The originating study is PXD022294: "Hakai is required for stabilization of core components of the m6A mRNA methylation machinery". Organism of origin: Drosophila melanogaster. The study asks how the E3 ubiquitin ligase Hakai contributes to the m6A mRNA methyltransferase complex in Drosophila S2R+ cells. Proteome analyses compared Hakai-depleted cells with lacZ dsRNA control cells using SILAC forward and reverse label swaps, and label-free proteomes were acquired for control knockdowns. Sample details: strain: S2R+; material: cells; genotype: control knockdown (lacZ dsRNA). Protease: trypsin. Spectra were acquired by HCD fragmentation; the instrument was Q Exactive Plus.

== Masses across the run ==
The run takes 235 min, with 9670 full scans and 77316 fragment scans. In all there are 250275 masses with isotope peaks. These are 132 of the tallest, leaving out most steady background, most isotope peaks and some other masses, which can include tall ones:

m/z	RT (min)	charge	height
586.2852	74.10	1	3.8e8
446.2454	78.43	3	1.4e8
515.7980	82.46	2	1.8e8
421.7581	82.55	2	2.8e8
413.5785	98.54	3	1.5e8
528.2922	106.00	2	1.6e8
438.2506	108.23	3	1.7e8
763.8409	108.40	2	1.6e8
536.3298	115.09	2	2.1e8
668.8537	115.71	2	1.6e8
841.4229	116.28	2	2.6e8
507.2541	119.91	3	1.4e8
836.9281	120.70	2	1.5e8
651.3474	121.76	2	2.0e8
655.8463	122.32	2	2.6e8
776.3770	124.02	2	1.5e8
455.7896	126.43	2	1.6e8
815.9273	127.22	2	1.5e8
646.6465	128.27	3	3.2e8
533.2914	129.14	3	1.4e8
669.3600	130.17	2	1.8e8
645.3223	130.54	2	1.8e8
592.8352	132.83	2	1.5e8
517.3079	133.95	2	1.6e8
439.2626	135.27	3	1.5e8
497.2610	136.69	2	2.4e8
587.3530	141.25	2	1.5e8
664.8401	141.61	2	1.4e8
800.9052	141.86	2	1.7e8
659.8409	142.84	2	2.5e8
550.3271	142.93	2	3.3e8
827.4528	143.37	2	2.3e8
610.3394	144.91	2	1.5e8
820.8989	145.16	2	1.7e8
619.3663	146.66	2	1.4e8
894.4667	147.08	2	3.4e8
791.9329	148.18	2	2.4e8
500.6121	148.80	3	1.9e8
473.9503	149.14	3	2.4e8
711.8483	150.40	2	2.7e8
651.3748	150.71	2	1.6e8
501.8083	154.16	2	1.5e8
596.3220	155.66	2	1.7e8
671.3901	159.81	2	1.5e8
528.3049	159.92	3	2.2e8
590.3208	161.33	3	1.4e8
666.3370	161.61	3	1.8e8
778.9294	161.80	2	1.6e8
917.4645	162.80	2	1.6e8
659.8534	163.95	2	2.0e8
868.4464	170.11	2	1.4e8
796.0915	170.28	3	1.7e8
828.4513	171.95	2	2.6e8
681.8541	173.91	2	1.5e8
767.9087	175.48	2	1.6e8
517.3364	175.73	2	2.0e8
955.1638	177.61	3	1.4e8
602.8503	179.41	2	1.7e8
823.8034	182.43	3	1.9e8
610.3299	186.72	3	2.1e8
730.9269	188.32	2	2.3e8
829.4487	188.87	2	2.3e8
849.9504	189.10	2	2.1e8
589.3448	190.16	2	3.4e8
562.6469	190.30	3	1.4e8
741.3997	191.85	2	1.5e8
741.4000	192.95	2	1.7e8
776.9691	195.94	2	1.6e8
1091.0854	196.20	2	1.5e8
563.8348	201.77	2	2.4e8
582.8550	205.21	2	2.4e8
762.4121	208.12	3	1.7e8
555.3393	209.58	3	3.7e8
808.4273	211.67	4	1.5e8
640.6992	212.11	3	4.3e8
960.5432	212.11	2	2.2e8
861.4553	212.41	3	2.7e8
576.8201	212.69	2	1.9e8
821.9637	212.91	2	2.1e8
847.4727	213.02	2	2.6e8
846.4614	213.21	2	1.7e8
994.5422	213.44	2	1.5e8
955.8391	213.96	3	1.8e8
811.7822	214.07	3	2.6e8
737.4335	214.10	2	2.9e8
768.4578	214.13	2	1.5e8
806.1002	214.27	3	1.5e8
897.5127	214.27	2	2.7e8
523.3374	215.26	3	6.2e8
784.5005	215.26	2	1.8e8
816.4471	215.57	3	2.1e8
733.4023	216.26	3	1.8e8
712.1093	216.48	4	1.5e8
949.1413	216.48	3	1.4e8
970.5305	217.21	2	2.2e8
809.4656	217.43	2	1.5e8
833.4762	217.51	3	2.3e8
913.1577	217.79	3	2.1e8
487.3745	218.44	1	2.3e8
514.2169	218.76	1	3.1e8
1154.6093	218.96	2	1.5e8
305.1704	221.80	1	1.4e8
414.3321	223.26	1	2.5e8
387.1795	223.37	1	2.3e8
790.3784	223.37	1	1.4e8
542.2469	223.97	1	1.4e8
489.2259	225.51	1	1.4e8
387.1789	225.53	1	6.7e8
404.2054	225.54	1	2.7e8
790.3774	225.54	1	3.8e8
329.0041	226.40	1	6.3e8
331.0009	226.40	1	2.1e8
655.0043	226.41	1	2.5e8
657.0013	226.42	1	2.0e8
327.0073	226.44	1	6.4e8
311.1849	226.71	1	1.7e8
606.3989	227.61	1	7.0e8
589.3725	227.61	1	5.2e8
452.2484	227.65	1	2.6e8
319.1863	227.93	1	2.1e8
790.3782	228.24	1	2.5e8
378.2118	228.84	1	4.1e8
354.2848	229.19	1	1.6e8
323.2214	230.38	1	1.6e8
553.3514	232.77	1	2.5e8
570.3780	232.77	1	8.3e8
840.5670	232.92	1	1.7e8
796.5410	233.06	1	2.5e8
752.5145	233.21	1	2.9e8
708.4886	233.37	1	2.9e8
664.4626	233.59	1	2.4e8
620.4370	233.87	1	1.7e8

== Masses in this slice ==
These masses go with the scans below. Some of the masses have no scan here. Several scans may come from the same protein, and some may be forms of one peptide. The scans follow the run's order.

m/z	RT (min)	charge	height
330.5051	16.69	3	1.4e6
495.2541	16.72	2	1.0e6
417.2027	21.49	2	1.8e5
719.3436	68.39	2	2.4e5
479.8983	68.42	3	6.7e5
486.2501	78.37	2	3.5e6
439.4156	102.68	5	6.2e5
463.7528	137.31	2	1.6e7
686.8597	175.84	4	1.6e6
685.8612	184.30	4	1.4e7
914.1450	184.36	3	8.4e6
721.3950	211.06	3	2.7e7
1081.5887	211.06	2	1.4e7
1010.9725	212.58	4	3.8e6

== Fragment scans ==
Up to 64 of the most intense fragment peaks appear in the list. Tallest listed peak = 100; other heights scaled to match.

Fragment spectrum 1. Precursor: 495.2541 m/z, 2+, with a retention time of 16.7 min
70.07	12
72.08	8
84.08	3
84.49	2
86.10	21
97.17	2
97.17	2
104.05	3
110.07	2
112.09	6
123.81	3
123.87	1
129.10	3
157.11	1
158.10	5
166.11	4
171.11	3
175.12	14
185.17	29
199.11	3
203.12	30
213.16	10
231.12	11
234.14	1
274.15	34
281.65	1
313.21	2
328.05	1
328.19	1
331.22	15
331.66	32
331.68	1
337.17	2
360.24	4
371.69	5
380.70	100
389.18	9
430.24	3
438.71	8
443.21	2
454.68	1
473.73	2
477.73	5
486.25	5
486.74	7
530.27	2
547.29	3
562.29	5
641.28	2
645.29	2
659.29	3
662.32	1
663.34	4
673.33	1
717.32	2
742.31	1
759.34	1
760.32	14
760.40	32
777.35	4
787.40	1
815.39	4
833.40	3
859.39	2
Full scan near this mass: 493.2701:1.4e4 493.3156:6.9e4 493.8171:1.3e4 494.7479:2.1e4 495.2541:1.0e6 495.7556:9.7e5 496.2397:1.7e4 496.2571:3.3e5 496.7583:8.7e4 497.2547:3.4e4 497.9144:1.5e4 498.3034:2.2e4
Peptide matches:
1. LVDDSERR (secure, 99%)
Fragment annotation: y4^2+ 274.15 | y5^2+ 331.66 | a2 185.17 | Imm-L/I 86.10 | y2 331.22 | y1 175.12 | y6-NH3 760.32 | b2 213.16 | y6^2+ 389.18 | y7^2+ 438.71 | Imm-V 72.08 | parent-NH3^2+ 486.74 | Imm-R-NH3 112.09 | parent-H2O^2+ 486.25 | b7 815.39 | y6 777.35 | y4 547.29 | b6 659.29 | y7-NH3 859.39 | b4 443.21 | y2-H2O 313.21 | b6-H2O 641.28 | y4-NH3 530.27 | y5-NH3 645.29 | y5 662.32 | b3 328.19 | y6-H2O 759.34 | y1-H2O 157.11 | a7 787.40

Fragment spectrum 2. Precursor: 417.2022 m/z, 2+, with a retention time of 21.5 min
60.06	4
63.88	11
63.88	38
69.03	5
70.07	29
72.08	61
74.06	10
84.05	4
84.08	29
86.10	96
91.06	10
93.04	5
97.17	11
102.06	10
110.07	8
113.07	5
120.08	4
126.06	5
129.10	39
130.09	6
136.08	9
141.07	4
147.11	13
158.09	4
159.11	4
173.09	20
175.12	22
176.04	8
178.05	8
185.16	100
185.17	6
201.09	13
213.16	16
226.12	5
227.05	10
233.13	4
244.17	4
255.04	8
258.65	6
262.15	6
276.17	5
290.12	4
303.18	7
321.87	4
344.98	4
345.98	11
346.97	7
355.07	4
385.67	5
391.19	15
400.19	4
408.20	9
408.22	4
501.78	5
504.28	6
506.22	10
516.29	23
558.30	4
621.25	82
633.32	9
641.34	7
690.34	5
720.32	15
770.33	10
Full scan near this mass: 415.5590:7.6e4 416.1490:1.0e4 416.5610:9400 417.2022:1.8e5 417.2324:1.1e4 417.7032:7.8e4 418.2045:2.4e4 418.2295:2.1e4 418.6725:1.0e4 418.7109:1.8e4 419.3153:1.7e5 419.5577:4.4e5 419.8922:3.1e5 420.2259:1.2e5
Compared with scan 1, this peptide measures about 156.10 Da lighter. The peaks in common include scan 1's b2 and y1. Shifted by that mass: scan 1's y4 to 391.19 (y3 here), y5 to 506.22 (y4 here), y6 to 621.25 (y5 here).
Peptide matches:
1. LVDDSER (secure, 98%)
Fragment annotation: a2 185.16 | Imm-L/I 86.10 | y5 621.25 | Imm-V 72.08 | y1 175.12 | b2 213.16 | y3 391.19 | y6 720.32 | Imm-E 102.06 | y4 506.22 | parent-H2O^2+ 408.20 | y1-NH3 158.09 | Imm-E-H2O 84.05

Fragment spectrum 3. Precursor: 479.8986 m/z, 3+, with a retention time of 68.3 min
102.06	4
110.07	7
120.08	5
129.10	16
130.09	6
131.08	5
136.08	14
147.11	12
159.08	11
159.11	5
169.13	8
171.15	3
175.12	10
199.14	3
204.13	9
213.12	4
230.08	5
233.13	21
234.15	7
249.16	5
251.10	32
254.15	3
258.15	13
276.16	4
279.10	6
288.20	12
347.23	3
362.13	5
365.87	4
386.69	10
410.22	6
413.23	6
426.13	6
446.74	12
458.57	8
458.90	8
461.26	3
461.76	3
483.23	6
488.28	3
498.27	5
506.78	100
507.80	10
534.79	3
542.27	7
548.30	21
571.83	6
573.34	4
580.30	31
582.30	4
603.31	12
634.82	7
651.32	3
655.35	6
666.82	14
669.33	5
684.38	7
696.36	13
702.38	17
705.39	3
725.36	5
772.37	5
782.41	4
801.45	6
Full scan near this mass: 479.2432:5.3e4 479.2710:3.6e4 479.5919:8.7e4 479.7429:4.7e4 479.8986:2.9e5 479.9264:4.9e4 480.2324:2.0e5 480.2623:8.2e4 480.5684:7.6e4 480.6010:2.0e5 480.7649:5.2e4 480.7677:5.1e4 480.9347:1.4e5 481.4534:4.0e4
Peptide matches:
1. DYM(ox)PVNREELR (secure, 98%)
Fragment annotation: y8^2+ 506.78 | a2 251.10 | y9^2+ 580.30 | y9-CH4SO^2+ 548.30 | Imm-Y 136.08 | y2 288.20 | y1 175.12 | parent-CH4SO^3+ 13C 458.90 | parent-CH4SO^3+ 458.57 | y5-H2O 684.38 | b2 279.10 | b3 426.13 | y8-NH3^2+ 498.27 | internal-PVNREE 725.36 | b3-CH4SO 362.13 | Imm-E 102.06
Probably co-isolated: RPDNVSLLEHTR, 3+, precursor 479.59. Ions: y3 413.23 | b4 483.23 | y4 542.27 | b5 582.30 | y5 655.35 | b6 669.33 | b7 782.41

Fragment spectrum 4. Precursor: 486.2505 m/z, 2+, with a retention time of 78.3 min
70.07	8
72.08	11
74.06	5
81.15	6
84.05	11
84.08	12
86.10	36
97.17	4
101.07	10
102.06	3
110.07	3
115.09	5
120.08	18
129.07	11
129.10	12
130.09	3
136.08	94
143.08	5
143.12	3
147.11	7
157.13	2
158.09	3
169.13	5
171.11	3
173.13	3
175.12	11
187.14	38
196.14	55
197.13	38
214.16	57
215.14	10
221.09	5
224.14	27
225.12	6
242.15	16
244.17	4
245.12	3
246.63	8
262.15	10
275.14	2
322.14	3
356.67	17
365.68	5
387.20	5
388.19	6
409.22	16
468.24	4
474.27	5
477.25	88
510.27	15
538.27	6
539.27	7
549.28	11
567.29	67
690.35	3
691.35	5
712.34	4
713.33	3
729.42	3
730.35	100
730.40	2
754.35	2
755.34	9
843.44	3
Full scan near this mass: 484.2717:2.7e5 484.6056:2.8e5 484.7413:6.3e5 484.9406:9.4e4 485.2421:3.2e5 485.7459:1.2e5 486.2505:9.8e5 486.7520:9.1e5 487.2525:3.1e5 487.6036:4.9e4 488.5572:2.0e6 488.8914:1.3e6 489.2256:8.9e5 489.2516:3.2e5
Peptide matches:
1. QIYGTFSR (secure, 99%)
Fragment annotation: y6 730.35 | Imm-Y 136.08 | parent-H2O^2+ 477.25 | y5 567.29 | a2 214.16 | Imm-L/I 86.10 | b2-H2O 224.14 | Imm-F 120.08 | y6-H2O^2+ 356.67 | y3 409.22 | b2 242.15 | y4 510.27 | y1 175.12 | Imm-Q-NH3 84.05 | y5-H2O 549.28 | a1 101.07 | y2 262.15 | y4-H2O^2+ 246.63 | b2-NH3 225.12 | b3-NH3 388.19 | Imm-T 74.06 | y6^2+ 365.68 | internal-YG 221.09 | b3-H2O 387.20 | y6-H2O 712.34 | internal-YGT 322.14 | y2-NH3 245.12 | y7 843.44 | y1-NH3 158.09 | y6-NH3 713.33 | y5-H2O^2+ 275.14

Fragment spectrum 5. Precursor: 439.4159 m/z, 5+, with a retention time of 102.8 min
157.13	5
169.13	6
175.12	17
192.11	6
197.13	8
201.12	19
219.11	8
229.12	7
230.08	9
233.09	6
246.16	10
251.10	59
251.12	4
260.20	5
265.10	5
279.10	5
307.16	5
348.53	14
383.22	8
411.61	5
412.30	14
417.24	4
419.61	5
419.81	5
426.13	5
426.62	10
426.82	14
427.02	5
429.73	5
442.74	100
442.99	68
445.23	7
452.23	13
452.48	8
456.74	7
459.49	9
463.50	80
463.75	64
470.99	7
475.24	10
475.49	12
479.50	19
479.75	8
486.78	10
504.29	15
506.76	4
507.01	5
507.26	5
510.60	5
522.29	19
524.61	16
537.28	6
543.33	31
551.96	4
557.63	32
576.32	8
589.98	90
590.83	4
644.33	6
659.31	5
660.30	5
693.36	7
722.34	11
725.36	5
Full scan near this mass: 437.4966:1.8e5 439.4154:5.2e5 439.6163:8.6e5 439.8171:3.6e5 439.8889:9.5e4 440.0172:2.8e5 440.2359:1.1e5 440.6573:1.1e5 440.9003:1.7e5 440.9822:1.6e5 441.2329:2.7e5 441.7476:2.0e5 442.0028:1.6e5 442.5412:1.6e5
Compared with scan 3, the neutral mass is about 755.37 Da heavier. Shared peaks include scan 3's b2, b3 and y1.
Peptide matches:
1. DYM(ox)PVNREELREYVHAR (favoured, 70%)
2. something else (outside chance, 30%)
Fragment annotation: y14^3+ 589.98 | a2 251.10 | y13^3+ 557.63 | y8^2+ 522.29 | y1 175.12 | y12^3+ 524.61 | y8^3+ 348.53 | parent-CH4SO^5+ 13C 426.82 | y2 246.16 | parent-CH4SO^5+ 426.62 | y3 383.22 | y7-H2O^2+ 456.74 | y3^2+ 192.11 | internal-PVNREE 725.36 | b2 279.10 | parent-CH4SO^5+ 13C2 427.02 | b3 426.13

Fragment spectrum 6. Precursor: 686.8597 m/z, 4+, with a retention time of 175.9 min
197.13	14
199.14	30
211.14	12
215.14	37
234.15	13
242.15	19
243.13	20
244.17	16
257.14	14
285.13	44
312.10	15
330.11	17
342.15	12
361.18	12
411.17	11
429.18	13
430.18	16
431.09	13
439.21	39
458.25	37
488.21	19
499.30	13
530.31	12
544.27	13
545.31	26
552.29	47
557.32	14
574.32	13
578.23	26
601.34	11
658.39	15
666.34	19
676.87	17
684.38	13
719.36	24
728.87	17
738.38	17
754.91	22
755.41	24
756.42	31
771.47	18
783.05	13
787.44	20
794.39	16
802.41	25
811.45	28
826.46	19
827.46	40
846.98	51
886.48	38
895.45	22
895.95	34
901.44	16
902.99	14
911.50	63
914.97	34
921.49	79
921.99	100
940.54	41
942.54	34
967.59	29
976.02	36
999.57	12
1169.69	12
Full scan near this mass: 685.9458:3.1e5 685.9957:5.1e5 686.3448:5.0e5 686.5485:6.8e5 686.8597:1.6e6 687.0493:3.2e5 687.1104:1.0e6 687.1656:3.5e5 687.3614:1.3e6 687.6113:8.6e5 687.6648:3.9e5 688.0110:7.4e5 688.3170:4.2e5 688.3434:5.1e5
Peptide matches:
1. HFPGINQEEALQRPILYSNW(kyn)LSK (probable, 85%)
2. something else (outside chance, 15%)
Fragment annotation: y15^2+ 911.50 | y14^2+ 846.98 | b5 552.29 | b2 285.13 | b4 439.21 | y16^2+ 976.02 | y13^2+ 811.45 | y12^2+ 13C 755.41 | y12^2+ 754.91 | b6 666.34 | y6 738.38 | b7 794.39 | y7 901.44 | y15-NH3^2+ 902.99 | a2 257.14 | y2 234.15 | y6-NH3^2+ 361.18

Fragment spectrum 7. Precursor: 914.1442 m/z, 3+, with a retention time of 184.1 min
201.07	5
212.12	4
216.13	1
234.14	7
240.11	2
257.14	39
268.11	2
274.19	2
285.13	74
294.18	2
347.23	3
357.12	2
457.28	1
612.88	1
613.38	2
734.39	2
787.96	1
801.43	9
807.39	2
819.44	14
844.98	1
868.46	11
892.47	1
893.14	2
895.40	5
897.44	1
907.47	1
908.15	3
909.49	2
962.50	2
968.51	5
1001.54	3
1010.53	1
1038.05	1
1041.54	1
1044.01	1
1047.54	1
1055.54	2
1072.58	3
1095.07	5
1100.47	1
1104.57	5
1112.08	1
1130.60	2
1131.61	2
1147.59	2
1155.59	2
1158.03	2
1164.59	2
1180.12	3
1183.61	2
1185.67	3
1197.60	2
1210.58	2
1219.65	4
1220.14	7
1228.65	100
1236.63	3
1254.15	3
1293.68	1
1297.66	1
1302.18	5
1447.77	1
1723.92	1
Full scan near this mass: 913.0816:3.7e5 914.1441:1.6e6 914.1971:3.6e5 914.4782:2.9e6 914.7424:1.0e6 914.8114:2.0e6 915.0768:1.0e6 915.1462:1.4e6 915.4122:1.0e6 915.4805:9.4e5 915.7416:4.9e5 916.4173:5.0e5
Compared with scan 6, the neutral mass is about 4.00 Da lighter. Shared peaks include that scan's b2 and y2. Moved by the same mass, divided by the ion's charge: that scan's y6 to 734.39, y7 to 897.44, y14^2+ to 844.98, y15^2+ to 909.49.
Peptide matches:
1. HFPGINQEEALQRPILYSNWLSK (secure, 99%)
Fragment annotation: y21^2+ 1228.65 | b2 285.13 | a2 257.14 | y21^3+ 819.44 | y22^3+ 868.46 | y21-NH3^2+ 1220.14 | y2 234.14 | y22^2+ 1302.18 | y18^2+ 1095.07 | b19^2+ 1104.57 | y21-H2O^2+ 1219.65 | y20^2+ 1180.12 | parent-H2O^3+ 908.15 | y3 347.23 | b21^2+ 1254.15 | y6 734.39 | b20^2+ 1197.60 | y15^2+ 909.49 | y7 897.44 | y22-NH3^2+ 1293.68 | y8 1010.53 | b18^2+ 1047.54 | y2-H2O 216.13 | y17^2+ 1038.05 | y14^2+ 844.98 | b22^2+ 1297.66

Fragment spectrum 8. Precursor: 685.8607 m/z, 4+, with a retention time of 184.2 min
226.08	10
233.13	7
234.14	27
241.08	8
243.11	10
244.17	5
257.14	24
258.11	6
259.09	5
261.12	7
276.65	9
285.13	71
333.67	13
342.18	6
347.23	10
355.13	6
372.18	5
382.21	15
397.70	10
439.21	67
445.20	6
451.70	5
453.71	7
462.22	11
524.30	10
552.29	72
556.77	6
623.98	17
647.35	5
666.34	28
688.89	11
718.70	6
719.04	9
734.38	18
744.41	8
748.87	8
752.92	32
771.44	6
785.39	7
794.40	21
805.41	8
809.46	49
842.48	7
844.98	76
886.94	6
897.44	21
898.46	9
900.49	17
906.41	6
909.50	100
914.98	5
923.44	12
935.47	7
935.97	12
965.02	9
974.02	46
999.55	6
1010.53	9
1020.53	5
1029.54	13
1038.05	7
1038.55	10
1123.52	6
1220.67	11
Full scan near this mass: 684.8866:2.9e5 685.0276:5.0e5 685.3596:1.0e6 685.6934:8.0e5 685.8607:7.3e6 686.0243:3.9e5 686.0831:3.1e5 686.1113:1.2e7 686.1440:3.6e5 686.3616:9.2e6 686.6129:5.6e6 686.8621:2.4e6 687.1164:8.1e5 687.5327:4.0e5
Same neutral mass as scan 7, at another charge and at about the same time. Recurring here: that scan's y2, y3, y6, y7, y8, y14^2+, y15^2+ and y17^2+.
Peptide matches:
1. HFPGINQEEALQRPILYSNWLSK (secure, 99%)
Fragment annotation: y15^2+ 909.50 | y14^2+ 844.98 | b5 552.29 | b2 285.13 | b4 439.21 | y13^2+ 809.46 | y16^2+ 974.02 | y12^2+ 752.92 | b6 666.34 | y2 234.14 | a2 257.14 | b7 794.40 | y7 897.44 | y6 734.38 | y15-H2O^2+ 900.49 | internal-PGIN 382.21 | y17-NH3^2+ 1029.54 | b6^2+ 333.67 | b8 923.44 | y10 1220.67 | y11^2+ 688.89 | b8^2+ 462.22 | y17^2+ 13C 1038.55 | a5 524.30 | y3 347.23 | internal-NQ 243.11 | b7^2+ 397.70 | y16-H2O^2+ 965.02 | b5^2+ 276.65 | y8 1010.53 | y12-NH3^2+ 744.41 | internal-EE-H2O 241.08 | y17^2+ 1038.05 | b8-NH3^2+ 453.71 | internal-QE 258.11 | b10 1123.52 | b8-NH3 906.41 | y5 647.35 | internal-EE 259.09

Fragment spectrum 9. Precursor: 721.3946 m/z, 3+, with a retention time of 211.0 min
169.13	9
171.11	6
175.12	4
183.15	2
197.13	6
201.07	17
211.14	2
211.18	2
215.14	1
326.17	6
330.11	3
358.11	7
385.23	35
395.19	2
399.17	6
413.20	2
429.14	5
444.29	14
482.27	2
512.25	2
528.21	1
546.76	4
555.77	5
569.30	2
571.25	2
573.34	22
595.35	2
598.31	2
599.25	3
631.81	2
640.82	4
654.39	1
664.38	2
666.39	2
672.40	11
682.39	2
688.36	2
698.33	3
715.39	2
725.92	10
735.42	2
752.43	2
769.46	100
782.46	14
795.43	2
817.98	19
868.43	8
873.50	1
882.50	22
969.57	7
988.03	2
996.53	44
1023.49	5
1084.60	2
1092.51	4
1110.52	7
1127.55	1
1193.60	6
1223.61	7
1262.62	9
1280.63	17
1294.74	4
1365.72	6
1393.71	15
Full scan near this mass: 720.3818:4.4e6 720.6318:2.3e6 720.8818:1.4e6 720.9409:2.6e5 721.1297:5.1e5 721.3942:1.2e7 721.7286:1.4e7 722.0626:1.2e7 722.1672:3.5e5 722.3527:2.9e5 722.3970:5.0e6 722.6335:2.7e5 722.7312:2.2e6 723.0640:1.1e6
Peptide matches:
1. GIC(nem)EAIRPLDSLPVEGLVR (secure, 99%)
Fragment annotation: y7 769.46 | y17^2+ 996.53 | y7^2+ 385.23 | y5 573.34 | y16^2+ 882.50 | y15^2+ 817.98 | b11 1280.63 | b12 1393.71 | y4 444.29 | y14^2+ 782.46 | y6 672.40 | y13^2+ 725.92 | internal-PV-CO 169.13 | b11-H2O 1262.62 | b7 868.43 | internal-C(nem)E 358.11 | y9 969.57 | a12 1365.72 | b10 1193.60 | internal-PV 197.13 | internal-PLD 326.17 | b2 171.11 | b3 399.17 | internal-C(nem)EA 429.14 | y12 1294.74 | y1 175.12 | b11^2+ 640.82 | internal-C(nem)E-CO 330.11 | b5 599.25 | y10 1084.60 | b11-H2O^2+ 631.81 | internal-PLDS 413.20 | a5 571.25 | b12-H2O^2+ 688.36 | internal-PL 211.14 | y7-NH3 752.43 | internal-PL-CO 183.15 | parent-H2O^3+ 715.39 | y17-NH3^2+ 988.03 | internal-RPLD 482.27 | y16-H2O^2+ 873.50 | b4 528.21 | y6-H2O 654.39

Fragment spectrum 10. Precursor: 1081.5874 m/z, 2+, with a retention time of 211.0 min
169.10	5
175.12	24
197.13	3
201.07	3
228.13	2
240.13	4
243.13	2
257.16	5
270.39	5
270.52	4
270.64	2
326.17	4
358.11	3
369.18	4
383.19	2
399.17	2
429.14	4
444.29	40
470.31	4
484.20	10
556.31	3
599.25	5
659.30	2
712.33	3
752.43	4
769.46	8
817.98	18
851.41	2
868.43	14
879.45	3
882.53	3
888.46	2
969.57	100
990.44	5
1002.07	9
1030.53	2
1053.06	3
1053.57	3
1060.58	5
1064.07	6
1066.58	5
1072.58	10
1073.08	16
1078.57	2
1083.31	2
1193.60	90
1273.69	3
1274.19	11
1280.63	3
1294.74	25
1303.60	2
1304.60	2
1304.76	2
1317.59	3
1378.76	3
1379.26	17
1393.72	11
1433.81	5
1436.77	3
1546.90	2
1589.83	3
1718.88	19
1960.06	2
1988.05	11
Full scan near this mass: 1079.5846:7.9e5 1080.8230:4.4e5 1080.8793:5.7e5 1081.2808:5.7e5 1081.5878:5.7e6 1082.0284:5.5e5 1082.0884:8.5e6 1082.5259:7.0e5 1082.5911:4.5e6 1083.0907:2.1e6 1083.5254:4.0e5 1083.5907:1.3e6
The same neutral mass as scan 9, in a different charge state and at about the same time. Shared peaks include that scan's b11, b12, y1, y4, y7, y9, y12 and y15^2+.
Peptide matches:
1. GIC(nem)EAIRPLDSLPVEGLVR (secure, 99%)
Fragment annotation: y9 969.57 | b10 1193.60 | y4 444.29 | y12 1294.74 | y1 175.12 | b15 1718.88 | y15^2+ 817.98 | parent-NH3^2+ 1073.08 | b7 868.43 | b12 1393.72 | b18 1988.05 | parent-H2O^2+ 1072.58 | y7 769.46 | y13-NH3 1433.81 | b5 599.25 | y10-H2O 1066.58 | y2-NH3 257.16 | internal-PLD 326.17 | y7-NH3 752.43 | internal-C(nem)EA 429.14 | b6 712.33 | b14 1589.83 | b11 1280.63 | y8 882.53 | internal-PV 197.13 | y5-NH3 556.31 | b16-H2O^2+ 879.45 | internal-C(nem)E 358.11 | b7-NH3 851.41 | b16^2+ 888.46 | internal-PVEG 383.19 | y14-NH3 1546.90 | b3 399.17 | b9 1078.57 | a18 1960.06

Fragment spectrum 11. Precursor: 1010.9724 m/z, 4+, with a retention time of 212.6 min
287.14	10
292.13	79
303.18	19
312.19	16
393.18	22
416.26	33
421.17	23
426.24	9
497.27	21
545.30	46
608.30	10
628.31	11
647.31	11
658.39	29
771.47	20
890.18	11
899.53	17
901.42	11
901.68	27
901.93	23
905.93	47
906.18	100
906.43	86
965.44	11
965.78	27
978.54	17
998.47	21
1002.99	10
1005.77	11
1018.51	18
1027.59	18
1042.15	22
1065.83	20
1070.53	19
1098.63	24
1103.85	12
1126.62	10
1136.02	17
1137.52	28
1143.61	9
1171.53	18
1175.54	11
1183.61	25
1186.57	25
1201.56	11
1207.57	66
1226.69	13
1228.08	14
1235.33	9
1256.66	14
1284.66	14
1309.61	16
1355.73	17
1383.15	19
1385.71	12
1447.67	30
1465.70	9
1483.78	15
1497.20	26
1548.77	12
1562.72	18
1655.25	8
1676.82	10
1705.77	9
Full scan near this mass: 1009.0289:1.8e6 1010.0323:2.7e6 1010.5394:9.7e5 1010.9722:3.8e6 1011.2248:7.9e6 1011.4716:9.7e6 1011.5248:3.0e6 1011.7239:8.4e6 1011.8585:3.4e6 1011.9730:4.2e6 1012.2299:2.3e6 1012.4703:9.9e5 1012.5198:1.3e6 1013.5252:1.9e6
Peptide matches:
1. GYAEPLTNAMVEFYLASQDRFTQDM(ox)QPHYVYSPR (probable, 90%)
Fragment annotation: b3 292.13 | y30^3+ 1207.57 | y23^2+ 1447.67 | y28^3+ 1137.52 | y23^3+ 13C 965.78 | y24^2+ 1497.20 | b4 421.17 | a4 393.18 | y25^3+ 1042.15 | y24^3+ 998.47 | internal-PLTNA 497.27 | y26^3+ 1065.83 | y22^2+ 1383.15 | y8 1018.51 | y19^2+ 1171.53 | y25^2+ 1562.72 | y18^2+ 1136.02 | y21^2+ 1309.61 | internal-PLT 312.19 | y20^2+ 1228.08 | y27^3+ 1103.85 | y10^2+ 647.31 | internal-PLTNAM 628.31 | y23^3+ 965.44 | internal-TNA 287.14 | internal-PLTN 426.24 | y28^2+ 1705.77 | y27^2+ 1655.25

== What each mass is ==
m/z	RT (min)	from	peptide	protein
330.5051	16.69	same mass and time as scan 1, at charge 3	LVDDSERR	Dhc64C
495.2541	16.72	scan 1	LVDDSERR	Dhc64C
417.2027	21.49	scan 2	LVDDSER	Dhc64C
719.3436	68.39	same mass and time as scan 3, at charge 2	DYM(ox)PVNREELR	Dhc64C
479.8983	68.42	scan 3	DYM(ox)PVNREELR	Dhc64C
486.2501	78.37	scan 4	QIYGTFSR	Dhc64C
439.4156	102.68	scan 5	DYM(ox)PVNREELREYVHAR (uncertain)	Dhc64C, if the peptide is right
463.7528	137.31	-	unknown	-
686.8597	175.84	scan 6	HFPGINQEEALQRPILYSNW(kyn)LSK	Dhc64C
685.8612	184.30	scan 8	HFPGINQEEALQRPILYSNWLSK	Dhc64C
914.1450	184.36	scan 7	HFPGINQEEALQRPILYSNWLSK	Dhc64C
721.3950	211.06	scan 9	GIC(nem)EAIRPLDSLPVEGLVR	Dhc64C
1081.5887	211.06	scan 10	GIC(nem)EAIRPLDSLPVEGLVR	Dhc64C
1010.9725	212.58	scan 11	GYAEPLTNAMVEFYLASQDRFTQDM(ox)QPHYVYSPR	Dhc64C

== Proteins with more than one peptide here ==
- Scans 1, 2, 3, 4, 6, 7, 8, 9, 10 and 11: 7 peptides of Dynein heavy chain, cytoplasmic (Dhc64C, P37276). These scans cover residues 2731-2738, 2749-2782, 2790-2808, 2822-2829 and 2842-2875 of its 4639 residues. Scan 5 may belong here too.